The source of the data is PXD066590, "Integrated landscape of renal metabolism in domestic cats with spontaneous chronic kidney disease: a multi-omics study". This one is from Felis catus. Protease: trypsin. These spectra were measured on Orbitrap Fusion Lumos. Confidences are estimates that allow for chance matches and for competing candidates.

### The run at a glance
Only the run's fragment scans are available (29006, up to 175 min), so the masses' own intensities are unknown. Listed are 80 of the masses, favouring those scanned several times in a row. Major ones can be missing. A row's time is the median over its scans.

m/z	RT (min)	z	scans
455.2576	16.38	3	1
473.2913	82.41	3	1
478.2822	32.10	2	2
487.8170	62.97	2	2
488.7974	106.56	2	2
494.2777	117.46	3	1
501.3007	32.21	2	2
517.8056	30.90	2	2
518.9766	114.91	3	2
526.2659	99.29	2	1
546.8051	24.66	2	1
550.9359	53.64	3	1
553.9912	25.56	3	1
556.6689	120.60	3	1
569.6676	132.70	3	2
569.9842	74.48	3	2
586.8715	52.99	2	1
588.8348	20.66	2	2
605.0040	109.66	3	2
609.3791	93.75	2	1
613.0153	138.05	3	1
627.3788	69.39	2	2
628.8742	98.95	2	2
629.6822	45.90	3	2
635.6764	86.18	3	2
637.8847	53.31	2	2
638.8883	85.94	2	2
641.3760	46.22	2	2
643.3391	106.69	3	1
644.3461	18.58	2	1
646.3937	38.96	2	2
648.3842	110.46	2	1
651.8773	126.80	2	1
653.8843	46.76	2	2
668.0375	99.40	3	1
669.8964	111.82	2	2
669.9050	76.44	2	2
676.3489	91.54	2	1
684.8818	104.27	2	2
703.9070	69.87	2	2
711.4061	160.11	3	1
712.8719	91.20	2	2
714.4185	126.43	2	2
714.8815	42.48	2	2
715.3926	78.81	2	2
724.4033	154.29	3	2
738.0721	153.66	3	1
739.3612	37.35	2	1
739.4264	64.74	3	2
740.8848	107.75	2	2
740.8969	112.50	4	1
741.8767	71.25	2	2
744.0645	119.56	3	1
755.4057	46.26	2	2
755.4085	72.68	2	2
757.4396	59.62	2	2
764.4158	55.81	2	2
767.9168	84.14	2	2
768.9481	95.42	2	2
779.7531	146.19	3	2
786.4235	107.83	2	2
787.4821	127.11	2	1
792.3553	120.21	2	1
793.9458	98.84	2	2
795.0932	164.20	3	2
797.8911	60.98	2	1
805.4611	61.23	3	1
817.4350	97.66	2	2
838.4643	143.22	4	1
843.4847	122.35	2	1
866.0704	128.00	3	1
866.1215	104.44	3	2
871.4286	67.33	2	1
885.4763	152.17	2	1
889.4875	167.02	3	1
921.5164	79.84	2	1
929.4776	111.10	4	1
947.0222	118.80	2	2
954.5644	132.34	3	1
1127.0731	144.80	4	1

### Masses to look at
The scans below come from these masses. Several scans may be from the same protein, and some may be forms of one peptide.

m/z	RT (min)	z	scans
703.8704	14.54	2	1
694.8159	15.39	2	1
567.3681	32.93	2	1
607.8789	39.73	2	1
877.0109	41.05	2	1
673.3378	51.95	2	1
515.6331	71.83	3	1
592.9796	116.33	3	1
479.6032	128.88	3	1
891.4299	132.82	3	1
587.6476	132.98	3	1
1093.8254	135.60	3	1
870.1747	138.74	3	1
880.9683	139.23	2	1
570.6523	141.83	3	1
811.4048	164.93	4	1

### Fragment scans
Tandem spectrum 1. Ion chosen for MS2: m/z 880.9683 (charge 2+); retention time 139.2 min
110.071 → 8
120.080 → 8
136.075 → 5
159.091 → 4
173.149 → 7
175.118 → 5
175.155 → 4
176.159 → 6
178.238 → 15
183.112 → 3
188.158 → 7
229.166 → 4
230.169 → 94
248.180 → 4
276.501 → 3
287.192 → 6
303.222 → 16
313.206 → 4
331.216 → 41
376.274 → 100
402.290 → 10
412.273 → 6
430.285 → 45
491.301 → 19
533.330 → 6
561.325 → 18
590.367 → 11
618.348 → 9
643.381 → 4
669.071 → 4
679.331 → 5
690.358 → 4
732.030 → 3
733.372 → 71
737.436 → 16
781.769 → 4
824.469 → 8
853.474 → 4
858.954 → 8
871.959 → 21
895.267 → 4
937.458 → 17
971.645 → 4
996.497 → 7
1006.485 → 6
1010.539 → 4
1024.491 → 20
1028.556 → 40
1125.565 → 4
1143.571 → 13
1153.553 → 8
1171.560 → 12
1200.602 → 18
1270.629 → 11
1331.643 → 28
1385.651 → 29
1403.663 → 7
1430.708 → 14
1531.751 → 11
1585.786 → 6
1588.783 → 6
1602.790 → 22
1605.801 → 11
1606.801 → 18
Peak assignments: 376.274 is y1 +K[+229.1629], 491.301 is y2 +D, 590.367 is y3 +V, 737.436 is y4 +F, 824.469 is y5 +S, 1028.556 is y7 +FG, 1200.602 is y9 +GD, 1331.643 is y10 +M, 1430.708 is y11 +V, 331.216 is b1 +[+229.1629]-T, 430.285 is b2 +V, 561.325 is b3 +M, 618.348 is b4 +G, 733.372 is b5 +D, 937.458 is b7 +FG, 1024.491 is b8 +S, 1171.560 is b9 +F, 1270.629 is b10 +V, 1385.651 is b11 +D, 1010.539 is y7-H2O, 1125.565 is y8-H2O, 412.273 is b2-H2O, 1006.485 is b8-H2O, 1153.553 is b9-H2O, 303.222 is a1, 402.290 is a2, 533.330 is a3, 996.497 is a8, 1143.571 is a9, 871.959 is p-H2O^2, 120.080 is Imm-F, 230.169 is intact tag
Top hit: [+229.1629]-TVMGDFGSFVDK[+229.1629] (confidence 99%)
Protein: Albumin (ALB, P49064)

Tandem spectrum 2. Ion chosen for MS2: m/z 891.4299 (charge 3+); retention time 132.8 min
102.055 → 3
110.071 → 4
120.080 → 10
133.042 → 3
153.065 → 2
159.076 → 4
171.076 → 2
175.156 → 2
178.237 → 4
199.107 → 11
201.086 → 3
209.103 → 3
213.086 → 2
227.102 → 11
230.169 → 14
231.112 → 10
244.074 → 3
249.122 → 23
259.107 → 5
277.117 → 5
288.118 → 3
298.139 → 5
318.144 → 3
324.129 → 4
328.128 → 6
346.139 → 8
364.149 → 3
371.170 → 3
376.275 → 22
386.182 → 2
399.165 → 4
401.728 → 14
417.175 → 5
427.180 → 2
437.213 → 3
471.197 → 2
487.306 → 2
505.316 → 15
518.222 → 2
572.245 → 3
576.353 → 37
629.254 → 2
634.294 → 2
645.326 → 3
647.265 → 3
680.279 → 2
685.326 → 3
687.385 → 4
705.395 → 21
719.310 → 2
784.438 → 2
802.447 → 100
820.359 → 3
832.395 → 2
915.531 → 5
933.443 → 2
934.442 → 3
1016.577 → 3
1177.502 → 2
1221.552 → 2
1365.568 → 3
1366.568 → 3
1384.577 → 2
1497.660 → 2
Peak assignments: 376.275 is y1 +K[+229.1629], 505.316 is y2 +E, 576.353 is y3 +A, 705.395 is y4 +E, 802.447 is y5 +P, 401.728 is y5^2, 915.531 is y6 +L, 1016.577 is y7 +T, 277.117 is b2 +EF, 364.149 is b3 +S, 487.306 is y2-H2O, 687.385 is y4-H2O, 784.438 is y5-H2O, 259.107 is b2-H2O, 346.139 is b3-H2O, 417.175 is b4-H2O, 647.265 is b6-H2O, 1365.568 is b12-H2O, 102.055 is a1, 249.122 is a2, 159.076 is SA internal, 199.107 is PE-CO internal, 201.086 is AE internal, 209.103 is HA internal, 227.102 is PE internal, 288.118 is SAE internal, 298.139 is PEA internal, 324.129 is HAD internal, 386.182 is TFH internal, 427.180 is PEAE internal, 437.213 is HADL internal, 471.197 is FHAD internal, 110.071 is Imm-H, 120.080 is Imm-F, 133.042 is Imm-C(cam), 230.169 is intact tag, 1366.568 is b12-H2O isotope
Top hit: EFSAETFTFHADLC[+57.0215]TLPEAEK[+229.1629] (confidence 90%)
Protein: Albumin (ALB, P49064)

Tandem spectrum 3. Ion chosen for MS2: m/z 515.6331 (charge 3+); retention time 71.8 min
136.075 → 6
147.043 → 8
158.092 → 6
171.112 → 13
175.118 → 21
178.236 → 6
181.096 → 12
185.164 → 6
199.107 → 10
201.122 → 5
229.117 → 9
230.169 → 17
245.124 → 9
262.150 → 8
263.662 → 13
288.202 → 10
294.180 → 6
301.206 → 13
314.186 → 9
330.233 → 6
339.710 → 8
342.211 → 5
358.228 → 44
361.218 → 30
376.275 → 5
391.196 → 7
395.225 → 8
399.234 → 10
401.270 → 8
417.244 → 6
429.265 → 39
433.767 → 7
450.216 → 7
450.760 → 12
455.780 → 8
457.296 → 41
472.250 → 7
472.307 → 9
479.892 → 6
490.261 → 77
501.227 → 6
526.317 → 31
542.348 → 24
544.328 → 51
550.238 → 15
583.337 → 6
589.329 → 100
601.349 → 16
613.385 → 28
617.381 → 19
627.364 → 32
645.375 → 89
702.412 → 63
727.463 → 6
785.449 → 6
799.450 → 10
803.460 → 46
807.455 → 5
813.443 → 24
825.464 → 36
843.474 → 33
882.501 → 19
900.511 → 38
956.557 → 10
Peak assignments: 175.118 is y1 +R, 262.150 is y2 +S, 361.218 is y3 +V, 490.261 is y4 +E, 589.329 is y5 +V, 702.412 is y6 +L, 803.460 is y7 +T, 900.511 is y8 +P, 450.760 is y8^2, 358.228 is b1 +[+229.1629]-Q, 457.296 is b2 +V, 544.328 is b3 +S, 645.375 is b4 +T, 843.474 is b6 +PT, 956.557 is b7 +L, 158.092 is y1-NH3, 245.124 is y2-NH3, 472.250 is y4-H2O, 785.449 is y7-H2O, 882.501 is y8-H2O, 526.317 is b3-H2O, 627.364 is b4-H2O, 825.464 is b6-H2O, 330.233 is a1, 617.381 is a4, 171.112 is TP-CO internal, 181.096 is TP-H2O internal, 199.107 is TP internal, 201.122 is VE-CO internal, 229.117 is VE internal, 230.169 is intact tag
Top hit: [+229.1629]-QVSTPTLVEVSR (confidence 99%)
Protein: Albumin (ALB, P49064)

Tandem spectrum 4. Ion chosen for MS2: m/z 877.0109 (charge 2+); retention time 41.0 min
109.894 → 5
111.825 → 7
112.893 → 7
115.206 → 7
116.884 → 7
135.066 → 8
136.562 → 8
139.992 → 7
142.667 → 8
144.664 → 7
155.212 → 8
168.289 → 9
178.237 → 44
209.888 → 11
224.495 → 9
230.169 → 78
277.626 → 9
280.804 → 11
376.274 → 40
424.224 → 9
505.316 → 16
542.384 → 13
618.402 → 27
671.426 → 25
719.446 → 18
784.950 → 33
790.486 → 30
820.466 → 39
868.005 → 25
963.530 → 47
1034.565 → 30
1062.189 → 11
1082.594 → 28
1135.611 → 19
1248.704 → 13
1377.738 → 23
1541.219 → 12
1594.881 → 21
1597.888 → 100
Peak assignments: 376.274 is y1 +K[+229.1629], 505.316 is y2 +E, 618.402 is y3 +L, 719.446 is y4 +T, 790.486 is y5 +A, 1082.594 is y7 +YE, 784.950 is y9^2 +K[+229.1629]E, 820.466 is y10^2 +A, 542.384 is b3 +LAK[+229.1629], 671.426 is b4 +E, 963.530 is b6 +YE, 1034.565 is b7 +A, 1135.611 is b8 +T, 1248.704 is b9 +L, 1377.738 is b10 +E, 868.005 is p-H2O^2, 230.169 is intact tag
Top hit: LAK[+229.1629]EYEATLEK[+229.1629] (confidence 99%)
Protein: Albumin (ALB, P49064)

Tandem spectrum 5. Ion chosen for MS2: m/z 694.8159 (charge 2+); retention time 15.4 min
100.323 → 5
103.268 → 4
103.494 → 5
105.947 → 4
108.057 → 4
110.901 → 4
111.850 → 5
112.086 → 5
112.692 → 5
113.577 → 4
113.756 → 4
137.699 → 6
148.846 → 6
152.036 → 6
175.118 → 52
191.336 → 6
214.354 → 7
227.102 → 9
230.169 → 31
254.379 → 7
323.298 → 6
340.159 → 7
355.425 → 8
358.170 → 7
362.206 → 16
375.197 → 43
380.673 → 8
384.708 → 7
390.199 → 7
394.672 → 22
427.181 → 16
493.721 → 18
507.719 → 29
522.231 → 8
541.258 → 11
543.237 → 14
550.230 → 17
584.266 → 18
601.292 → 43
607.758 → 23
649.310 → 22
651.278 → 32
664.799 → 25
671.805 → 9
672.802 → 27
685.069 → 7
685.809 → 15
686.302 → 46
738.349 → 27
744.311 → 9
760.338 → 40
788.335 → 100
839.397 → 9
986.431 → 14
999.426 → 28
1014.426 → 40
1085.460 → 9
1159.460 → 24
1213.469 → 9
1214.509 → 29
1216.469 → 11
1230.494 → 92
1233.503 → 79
Peak assignments: 175.118 is y1 +R, 375.197 is y3 +AE, 601.292 is y5 +PE, 738.349 is y6 +H, 839.397 is y7 +T, 999.426 is y8 +C[+57.0215], 390.199 is b1 +[+229.1629]-C[+57.0215], 550.230 is b2 +C[+57.0215], 651.278 is b3 +T, 788.335 is b4 +H, 394.672 is b4^2, 1014.426 is b6 +PE, 507.719 is b6^2, 1085.460 is b7 +A, 543.237 is b7^2, 1214.509 is b8 +E, 607.758 is b8^2, 358.170 is y3-NH3, 584.266 is y5-NH3, 362.206 is a1, 522.231 is a2, 760.338 is a4, 986.431 is a6, 685.809 is p-H2O^2, 686.302 is p-NH3^2, 227.102 is PE internal, 427.181 is PEAE internal, 112.086 is Imm-R-NH3, 230.169 is intact tag
Top hit: [+229.1629]-C[+57.0215]C[+57.0215]THPEAER (confidence 99%)
Protein: Albumin (ALB, P49064)

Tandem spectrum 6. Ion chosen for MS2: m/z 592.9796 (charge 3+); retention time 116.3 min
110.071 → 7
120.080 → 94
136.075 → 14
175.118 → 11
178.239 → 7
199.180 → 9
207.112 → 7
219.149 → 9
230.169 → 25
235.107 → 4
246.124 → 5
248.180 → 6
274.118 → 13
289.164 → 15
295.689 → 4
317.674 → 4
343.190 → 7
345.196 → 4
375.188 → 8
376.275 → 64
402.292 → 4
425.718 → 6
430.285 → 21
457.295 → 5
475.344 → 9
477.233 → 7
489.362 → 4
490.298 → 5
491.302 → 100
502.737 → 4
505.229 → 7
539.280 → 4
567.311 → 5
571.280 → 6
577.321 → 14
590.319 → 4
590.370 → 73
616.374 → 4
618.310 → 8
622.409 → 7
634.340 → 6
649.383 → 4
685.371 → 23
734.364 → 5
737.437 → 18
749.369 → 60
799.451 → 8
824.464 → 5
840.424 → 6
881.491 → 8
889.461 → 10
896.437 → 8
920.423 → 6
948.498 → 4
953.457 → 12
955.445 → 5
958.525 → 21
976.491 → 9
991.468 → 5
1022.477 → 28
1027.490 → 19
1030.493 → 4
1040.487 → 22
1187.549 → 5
Compared with scan 1, the neutral mass is about 15.99 Da heavier. Recurring here: scan 1's b2, y1, y2, y3, y4 and y5. Shifted by that mass: scan 1's b3 to 577.321, b4 to 634.340, b5 to 749.369, b7 to 953.457, b8 to 1040.487.
Peak assignments: 376.275 is y1 +K[+229.1629], 491.302 is y2 +D, 590.370 is y3 +V, 295.689 is y3^2, 737.437 is y4 +F, 824.464 is y5 +S, 881.491 is y6 +G, 430.285 is b2 +[+229.1629]-TV, 577.321 is b3 +M[+15.9949], 634.340 is b4 +G, 749.369 is b5 +D, 896.437 is b6 +F, 953.457 is b7 +G, 1040.487 is b8 +S, 1187.549 is b9 +F, 685.371 is b5-CH4SO, 889.461 is b7-CH4SO, 976.491 is b8-CH4SO, 1022.477 is b8-H2O, 402.292 is a2, 207.112 is SF-CO internal, 235.107 is SF internal, 120.080 is Imm-F, 230.169 is intact tag
Top hit: [+229.1629]-TVM[+15.9949]GDFGSFVDK[+229.1629] (confidence 99%)
Protein: Albumin (ALB, P49064)

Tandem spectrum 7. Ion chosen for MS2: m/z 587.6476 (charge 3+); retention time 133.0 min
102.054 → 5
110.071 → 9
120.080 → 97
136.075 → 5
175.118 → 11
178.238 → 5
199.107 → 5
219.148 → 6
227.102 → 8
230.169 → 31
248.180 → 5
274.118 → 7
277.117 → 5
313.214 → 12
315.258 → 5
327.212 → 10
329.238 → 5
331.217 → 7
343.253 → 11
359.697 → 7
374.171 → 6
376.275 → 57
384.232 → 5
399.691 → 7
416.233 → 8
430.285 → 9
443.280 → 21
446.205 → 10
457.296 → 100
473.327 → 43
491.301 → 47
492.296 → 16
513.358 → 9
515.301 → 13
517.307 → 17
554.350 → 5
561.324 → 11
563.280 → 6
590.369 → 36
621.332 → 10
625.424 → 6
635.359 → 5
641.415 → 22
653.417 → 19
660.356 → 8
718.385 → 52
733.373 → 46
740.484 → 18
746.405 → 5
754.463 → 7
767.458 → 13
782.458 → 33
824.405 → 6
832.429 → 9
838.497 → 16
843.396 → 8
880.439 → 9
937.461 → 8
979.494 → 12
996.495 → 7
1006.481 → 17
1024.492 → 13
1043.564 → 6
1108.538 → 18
Same neutral mass as scan 1, in a different charge state, but 6 min earlier. Shared peaks include that scan's b2, b3, b5, b7, b8, y1, y2 and y3.
Peak assignments: 376.275 is y1 +K[+229.1629], 491.301 is y2 +D, 590.369 is y3 +V, 331.217 is b1 +[+229.1629]-T, 430.285 is b2 +V, 561.324 is b3 +M, 733.373 is b5 +GD, 880.439 is b6 +F, 937.461 is b7 +G, 1024.492 is b8 +S, 1006.481 is b8-H2O, 996.495 is a8, 120.080 is Imm-F, 230.169 is intact tag
Top hit: [+229.1629]-TVMGDFGSFVDK[+229.1629] (confidence 99%)
Protein: Albumin (ALB, P49064)

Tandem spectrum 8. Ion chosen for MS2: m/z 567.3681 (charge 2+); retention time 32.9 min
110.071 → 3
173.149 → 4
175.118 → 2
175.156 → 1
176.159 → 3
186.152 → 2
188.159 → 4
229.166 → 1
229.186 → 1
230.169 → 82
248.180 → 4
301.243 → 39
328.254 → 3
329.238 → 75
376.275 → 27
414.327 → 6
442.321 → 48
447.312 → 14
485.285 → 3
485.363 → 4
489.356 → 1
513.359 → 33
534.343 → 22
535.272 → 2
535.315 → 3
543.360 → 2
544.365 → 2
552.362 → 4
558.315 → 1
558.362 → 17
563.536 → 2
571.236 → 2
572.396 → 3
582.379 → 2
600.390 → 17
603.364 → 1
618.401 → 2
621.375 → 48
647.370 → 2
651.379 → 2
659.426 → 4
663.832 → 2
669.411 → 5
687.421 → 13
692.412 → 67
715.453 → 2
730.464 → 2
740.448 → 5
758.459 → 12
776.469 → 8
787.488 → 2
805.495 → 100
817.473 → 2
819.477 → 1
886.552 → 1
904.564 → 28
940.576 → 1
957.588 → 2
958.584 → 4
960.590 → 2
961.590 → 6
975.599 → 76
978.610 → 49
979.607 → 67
Peak assignments: 376.275 is y1 +K[+229.1629], 447.312 is y2 +A, 534.343 is y3 +S, 621.375 is y4 +S, 692.412 is y5 +A, 805.495 is y6 +L, 329.238 is b1 +[+229.1629]-V, 442.321 is b2 +L, 513.359 is b3 +A, 600.390 is b4 +S, 687.421 is b5 +S, 758.459 is b6 +A, 603.364 is y4-H2O, 787.488 is y6-H2O, 582.379 is b4-H2O, 669.411 is b5-H2O, 740.448 is b6-H2O, 301.243 is a1, 414.327 is a2, 485.363 is a3, 572.396 is a4, 659.426 is a5, 730.464 is a6, 558.362 is p-H2O^2, 230.169 is intact tag
Top hit: [+229.1629]-VLASSAK[+229.1629] (confidence 99%)
Protein: Albumin (ALB, P49064)

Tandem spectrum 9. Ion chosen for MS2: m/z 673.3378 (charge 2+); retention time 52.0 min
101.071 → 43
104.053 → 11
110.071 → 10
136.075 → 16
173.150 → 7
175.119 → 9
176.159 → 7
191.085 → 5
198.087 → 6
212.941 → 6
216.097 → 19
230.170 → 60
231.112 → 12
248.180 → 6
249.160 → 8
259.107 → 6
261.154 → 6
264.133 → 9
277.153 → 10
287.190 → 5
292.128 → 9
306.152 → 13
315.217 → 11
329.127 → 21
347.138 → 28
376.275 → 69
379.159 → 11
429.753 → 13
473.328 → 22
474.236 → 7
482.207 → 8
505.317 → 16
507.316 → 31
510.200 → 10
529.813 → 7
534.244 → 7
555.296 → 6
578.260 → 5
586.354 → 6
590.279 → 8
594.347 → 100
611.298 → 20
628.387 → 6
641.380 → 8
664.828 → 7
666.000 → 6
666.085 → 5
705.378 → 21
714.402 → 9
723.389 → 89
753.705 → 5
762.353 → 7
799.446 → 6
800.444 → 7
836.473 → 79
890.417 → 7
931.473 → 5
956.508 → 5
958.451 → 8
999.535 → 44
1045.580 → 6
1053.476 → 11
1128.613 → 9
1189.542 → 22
Peak assignments: none
Top hit: unidentified

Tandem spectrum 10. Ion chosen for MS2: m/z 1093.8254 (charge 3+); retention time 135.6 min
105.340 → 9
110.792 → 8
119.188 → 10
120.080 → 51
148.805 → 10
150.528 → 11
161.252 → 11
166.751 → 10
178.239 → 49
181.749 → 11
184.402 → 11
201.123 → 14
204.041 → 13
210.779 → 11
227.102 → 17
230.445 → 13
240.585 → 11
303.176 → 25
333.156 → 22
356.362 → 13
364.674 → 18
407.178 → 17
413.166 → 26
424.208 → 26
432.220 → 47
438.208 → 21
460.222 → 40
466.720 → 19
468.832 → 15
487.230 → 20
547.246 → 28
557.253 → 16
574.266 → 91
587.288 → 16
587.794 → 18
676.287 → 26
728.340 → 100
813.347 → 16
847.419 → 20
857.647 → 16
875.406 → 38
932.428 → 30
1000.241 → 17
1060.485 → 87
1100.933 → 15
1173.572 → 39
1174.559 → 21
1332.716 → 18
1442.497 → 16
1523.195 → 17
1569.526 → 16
Peak assignments: 303.176 is y2 +QR, 432.220 is y3 +E, 547.246 is y4 +N[+0.9840], 676.287 is y5 +E, 813.347 is y6 +H, 407.178 is y6^2, 460.222 is b2 +[+229.1629]-DD, 574.266 is b3 +N, 728.340 is b5 +PG, 875.406 is b6 +F, 932.428 is b7 +G, 1060.485 is b8 +Q, 1173.572 is b9 +L, 201.123 is VT internal, 227.102 is PE internal, 333.156 is FGQ internal, 413.166 is PEAD internal, 487.230 is PGFGQ internal, 120.080 is Imm-F
Top hit: [+229.1629]-DDNPGFGQLVTPEADAMC[+57.0215]TAFHEN[+0.9840]EQR (confidence 90%)
Protein: Albumin (ALB, P49064)

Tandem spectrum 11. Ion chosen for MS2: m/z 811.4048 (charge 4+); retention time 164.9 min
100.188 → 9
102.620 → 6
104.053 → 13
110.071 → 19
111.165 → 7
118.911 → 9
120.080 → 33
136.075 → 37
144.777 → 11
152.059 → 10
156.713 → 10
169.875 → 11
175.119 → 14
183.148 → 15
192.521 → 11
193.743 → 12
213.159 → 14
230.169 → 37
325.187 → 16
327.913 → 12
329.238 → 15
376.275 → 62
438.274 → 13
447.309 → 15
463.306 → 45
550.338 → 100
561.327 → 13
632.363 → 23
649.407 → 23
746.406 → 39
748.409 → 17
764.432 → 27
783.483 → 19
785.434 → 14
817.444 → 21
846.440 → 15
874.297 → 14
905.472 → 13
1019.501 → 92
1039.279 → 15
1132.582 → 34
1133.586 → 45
Peak assignments: 376.275 is y1 +K[+229.1629], 463.306 is y2 +S, 550.338 is y3 +S, 649.407 is y4 +V, 764.432 is y5 +D, 561.327 is b3 +[+229.1629]-LMS, 632.363 is b4 +A, 746.406 is b5 +N, 817.444 is b6 +A, 1019.501 is b8 +SD, 1132.582 is b9 +L, 325.187 is PLN internal, 104.053 is Imm-M, 120.080 is Imm-F, 230.169 is intact tag, 1133.586 is b9 isotope
Top hit: [+229.1629]-LMSANASDLPLNIEC[+57.0215]FMNDLDVSSK[+229.1629] (confidence 90%)
Protein: Heat shock protein family A (Hsp70) member 4 like (HSPA4L, A0ABI7XGG8)

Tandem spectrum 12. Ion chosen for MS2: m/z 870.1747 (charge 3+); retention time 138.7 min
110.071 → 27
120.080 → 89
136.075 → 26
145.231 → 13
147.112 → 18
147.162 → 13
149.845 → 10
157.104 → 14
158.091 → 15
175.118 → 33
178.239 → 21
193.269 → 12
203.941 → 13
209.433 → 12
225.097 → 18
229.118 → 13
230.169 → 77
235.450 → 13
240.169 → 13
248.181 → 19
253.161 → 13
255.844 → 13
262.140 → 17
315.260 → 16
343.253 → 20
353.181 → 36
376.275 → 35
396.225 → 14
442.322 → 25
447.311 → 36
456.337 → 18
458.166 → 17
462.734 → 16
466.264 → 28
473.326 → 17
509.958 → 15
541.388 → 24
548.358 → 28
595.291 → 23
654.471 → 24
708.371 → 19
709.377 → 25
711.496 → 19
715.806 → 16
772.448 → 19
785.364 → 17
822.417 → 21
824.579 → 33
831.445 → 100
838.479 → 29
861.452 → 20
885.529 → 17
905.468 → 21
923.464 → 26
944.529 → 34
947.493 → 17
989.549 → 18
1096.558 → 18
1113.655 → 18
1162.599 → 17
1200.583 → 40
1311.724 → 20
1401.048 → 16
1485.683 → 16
Peak assignments: 376.275 is y1 +K[+229.1629], 447.311 is y2 +A, 548.358 is y3 +T, 772.448 is y5 +SH, 885.529 is y6 +I, 1113.655 is y8 +VE, 442.322 is b2 +[+229.1629]-VI, 541.388 is b3 +V, 654.471 is b4 +I, 711.496 is b5 +G, 824.579 is b6 +I, 1311.724 is b12, 110.071 is Imm-H, 230.169 is intact tag
Top hit: [+229.1629]-VIVIGIGNSGGDLAVEISHTAK[+229.1629] (confidence 98%)
Protein: Flavin-containing monooxygenase 5 (FMO5, A0ABI8ACI5)

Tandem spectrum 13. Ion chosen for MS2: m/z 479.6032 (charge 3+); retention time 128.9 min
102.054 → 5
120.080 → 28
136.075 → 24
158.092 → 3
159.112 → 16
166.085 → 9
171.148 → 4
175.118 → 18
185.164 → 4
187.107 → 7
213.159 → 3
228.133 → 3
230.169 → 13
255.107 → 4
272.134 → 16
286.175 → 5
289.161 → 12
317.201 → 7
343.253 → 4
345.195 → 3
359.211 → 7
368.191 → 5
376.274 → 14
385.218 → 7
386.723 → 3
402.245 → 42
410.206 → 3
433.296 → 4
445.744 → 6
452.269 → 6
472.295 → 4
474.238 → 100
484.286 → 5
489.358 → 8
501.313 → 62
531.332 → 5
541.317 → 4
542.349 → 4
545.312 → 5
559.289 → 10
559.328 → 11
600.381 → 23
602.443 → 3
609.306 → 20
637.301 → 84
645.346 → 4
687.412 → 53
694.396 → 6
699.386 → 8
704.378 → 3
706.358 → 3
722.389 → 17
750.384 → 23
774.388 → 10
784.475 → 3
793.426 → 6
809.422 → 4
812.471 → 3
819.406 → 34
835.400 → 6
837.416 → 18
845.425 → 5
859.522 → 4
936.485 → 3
Peak assignments: 175.118 is y1 +R, 289.161 is y2 +N, 402.245 is y3 +L, 501.313 is y4 +V, 600.381 is y5 +V, 687.412 is y6 +S, 359.211 is b1 +[+229.1629]-E, 474.238 is b2 +D, 637.301 is b3 +Y, 750.384 is b4 +L, 837.416 is b5 +S, 936.485 is b6 +V, 158.092 is y1-NH3, 272.134 is y2-NH3, 385.218 is y3-NH3, 484.286 is y4-NH3, 819.406 is b5-H2O, 609.306 is a3, 722.389 is a4, 809.422 is a5, 159.112 is SV-CO internal, 185.164 is VL-CO internal, 187.107 is SV internal, 213.159 is VL internal, 228.133 is LN internal, 286.175 is SVV internal, 102.054 is Imm-E, 136.075 is Imm-Y, 230.169 is intact tag
Top hit: [+229.1629]-EDYLSVVLNR (confidence 99%)
Protein: Albumin (ALB, P49064)

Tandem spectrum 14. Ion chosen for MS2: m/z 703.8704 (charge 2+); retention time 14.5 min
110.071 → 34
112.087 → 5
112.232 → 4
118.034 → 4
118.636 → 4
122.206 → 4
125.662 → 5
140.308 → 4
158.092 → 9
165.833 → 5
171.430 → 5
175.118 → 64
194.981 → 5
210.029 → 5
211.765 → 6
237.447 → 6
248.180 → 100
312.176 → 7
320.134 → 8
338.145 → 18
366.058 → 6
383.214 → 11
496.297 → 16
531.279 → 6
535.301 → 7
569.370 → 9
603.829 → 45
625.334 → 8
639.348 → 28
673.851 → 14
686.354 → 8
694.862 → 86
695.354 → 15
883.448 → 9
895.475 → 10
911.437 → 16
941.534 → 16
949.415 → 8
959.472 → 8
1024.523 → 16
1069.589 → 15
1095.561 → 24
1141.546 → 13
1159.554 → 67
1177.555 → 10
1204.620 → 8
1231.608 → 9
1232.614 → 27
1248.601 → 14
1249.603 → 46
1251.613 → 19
Peak assignments: 175.118 is y1 +R, 312.176 is y2 +H, 383.214 is y3 +A, 496.297 is y4 +I, 625.334 is y5 +E, 911.437 is b6, 1024.523 is b7 +I, 1095.561 is b8 +A, 1232.614 is b9 +H, 158.092 is y1-NH3, 959.472 is y8-H2O, 883.448 is a6, 1204.620 is a9, 694.862 is p-H2O^2, 110.071 is Imm-H, 112.087 is Imm-R-NH3
Top hit: [+229.1629]-EAHQSEIAHR (confidence 99%)
Protein: Albumin (ALB, P49064)

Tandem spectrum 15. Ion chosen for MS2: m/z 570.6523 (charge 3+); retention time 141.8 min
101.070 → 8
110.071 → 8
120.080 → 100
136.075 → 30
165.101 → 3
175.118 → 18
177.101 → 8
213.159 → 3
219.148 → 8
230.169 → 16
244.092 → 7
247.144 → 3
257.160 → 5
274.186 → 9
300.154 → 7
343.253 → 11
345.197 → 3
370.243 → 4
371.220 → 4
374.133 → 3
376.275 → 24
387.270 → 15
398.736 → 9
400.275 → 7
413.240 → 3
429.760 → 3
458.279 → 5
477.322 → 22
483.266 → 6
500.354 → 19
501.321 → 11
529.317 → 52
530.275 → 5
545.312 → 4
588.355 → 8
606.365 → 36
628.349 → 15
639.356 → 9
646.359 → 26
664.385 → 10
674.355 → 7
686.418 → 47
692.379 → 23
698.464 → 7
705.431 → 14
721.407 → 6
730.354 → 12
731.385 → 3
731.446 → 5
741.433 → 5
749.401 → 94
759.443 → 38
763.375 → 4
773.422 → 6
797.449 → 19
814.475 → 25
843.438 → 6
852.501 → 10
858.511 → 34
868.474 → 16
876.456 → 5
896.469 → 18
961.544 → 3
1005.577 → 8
Peak assignments: 175.118 is y1 +R, 274.186 is y2 +V, 387.270 is y3 +L, 500.354 is y4 +L, 686.418 is y6 +N[+0.9840]A, 814.475 is y7 +Q, 961.544 is y8 +F, 343.253 is b1 +[+229.1629]-L, 400.275 is b2 +G, 529.317 is b3 +E, 692.379 is b4 +Y, 749.401 is b5 +G, 896.469 is b6 +F, 257.160 is y2-NH3, 370.243 is y3-NH3, 797.449 is y7-NH3, 731.385 is b5-H2O, 501.321 is a3, 664.385 is a4, 721.407 is a5, 868.474 is a6, 213.159 is LV internal, 244.092 is QN[+0.9840] internal, 300.154 is N[+0.9840]AL internal, 413.240 is N[+0.9840]ALL internal, 101.070 is Imm-Q, 120.080 is Imm-F, 136.075 is Imm-Y, 230.169 is intact tag
Top hit: [+229.1629]-LGEYGFQN[+0.9840]ALLVR (confidence 50%); or [+229.1629]-LGEYGFQN[+0.9840]ALIVR (confidence 50%)
These differ only by I and L, which have the same mass.
Protein: Albumin (ALB, P49064)

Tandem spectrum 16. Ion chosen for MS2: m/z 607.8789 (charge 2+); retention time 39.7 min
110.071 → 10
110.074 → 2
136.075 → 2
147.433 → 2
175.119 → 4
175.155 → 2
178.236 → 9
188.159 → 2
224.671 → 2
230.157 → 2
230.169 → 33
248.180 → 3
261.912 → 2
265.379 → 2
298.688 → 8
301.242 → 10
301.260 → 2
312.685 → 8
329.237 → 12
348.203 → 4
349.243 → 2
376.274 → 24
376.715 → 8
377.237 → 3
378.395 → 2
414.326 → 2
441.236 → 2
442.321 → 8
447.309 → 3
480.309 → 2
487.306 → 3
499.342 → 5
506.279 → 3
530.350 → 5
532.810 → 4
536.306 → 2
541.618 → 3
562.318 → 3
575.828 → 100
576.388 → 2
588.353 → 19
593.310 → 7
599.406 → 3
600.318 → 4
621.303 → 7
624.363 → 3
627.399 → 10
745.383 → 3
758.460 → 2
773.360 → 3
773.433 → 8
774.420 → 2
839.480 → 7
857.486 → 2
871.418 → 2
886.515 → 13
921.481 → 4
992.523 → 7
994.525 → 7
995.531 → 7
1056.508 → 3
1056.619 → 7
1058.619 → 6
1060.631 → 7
Peak assignments: 376.274 is y1 +K[+229.1629], 588.353 is y3 +PD, 773.433 is y5 +GQ, 886.515 is y6 +L, 329.237 is b1 +[+229.1629]-V, 442.321 is b2 +L, 499.342 is b3 +G, 627.399 is b4 +Q, 839.480 is b6 +PD, 301.242 is a1, 414.326 is a2, 599.406 is a4, 230.169 is intact tag
Top hit: [+229.1629]-VLGQPDK[+229.1629] (confidence 95%)
Protein: Glucose-6-phosphatase catalytic subunit 1 (G6PC1, Q19KA1)

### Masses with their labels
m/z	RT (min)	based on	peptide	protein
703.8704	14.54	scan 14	[+229.1629]-EAHQSEIAHR	ALB
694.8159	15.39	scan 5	[+229.1629]-C[+57.0215]C[+57.0215]THPEAER	ALB
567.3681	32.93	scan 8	[+229.1629]-VLASSAK[+229.1629]	ALB
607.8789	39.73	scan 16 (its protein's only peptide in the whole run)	[+229.1629]-VLGQPDK[+229.1629]	G6PC1 (rests on one peptide)
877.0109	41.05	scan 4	LAK[+229.1629]EYEATLEK[+229.1629]	ALB
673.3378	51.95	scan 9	unknown	-
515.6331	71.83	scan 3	[+229.1629]-QVSTPTLVEVSR	ALB
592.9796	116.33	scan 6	[+229.1629]-TVM[+15.9949]GDFGSFVDK[+229.1629]	ALB
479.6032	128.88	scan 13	[+229.1629]-EDYLSVVLNR	ALB
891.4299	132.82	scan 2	EFSAETFTFHADLC[+57.0215]TLPEAEK[+229.1629]	ALB
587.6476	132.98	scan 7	[+229.1629]-TVMGDFGSFVDK[+229.1629]	ALB
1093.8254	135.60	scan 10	[+229.1629]-DDNPGFGQLVTPEADAMC[+57.0215]TAFHEN[+0.9840]EQR	ALB
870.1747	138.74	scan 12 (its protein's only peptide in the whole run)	[+229.1629]-VIVIGIGNSGGDLAVEISHTAK[+229.1629]	FMO5 (rests on one peptide)
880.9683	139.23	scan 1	[+229.1629]-TVMGDFGSFVDK[+229.1629]	ALB
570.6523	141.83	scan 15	[+229.1629]-LGEYGFQN[+0.9840]ALLVR (I or L uncertain)	ALB
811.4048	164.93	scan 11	[+229.1629]-LMSANASDLPLNIEC[+57.0215]FMNDLDVSSK[+229.1629]	HSPA4L

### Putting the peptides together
- Scans 1, 2, 3, 4, 5, 6, 7, 8, 10, 13, 14 and 15: 10 peptides of Albumin (ALB, P49064). These scans cover residues 25-34, 131-157, 213-219, 373-383, 422-434, 441-452, 461-469, 474-483, 525-545 and 570-581 of its 608 residues.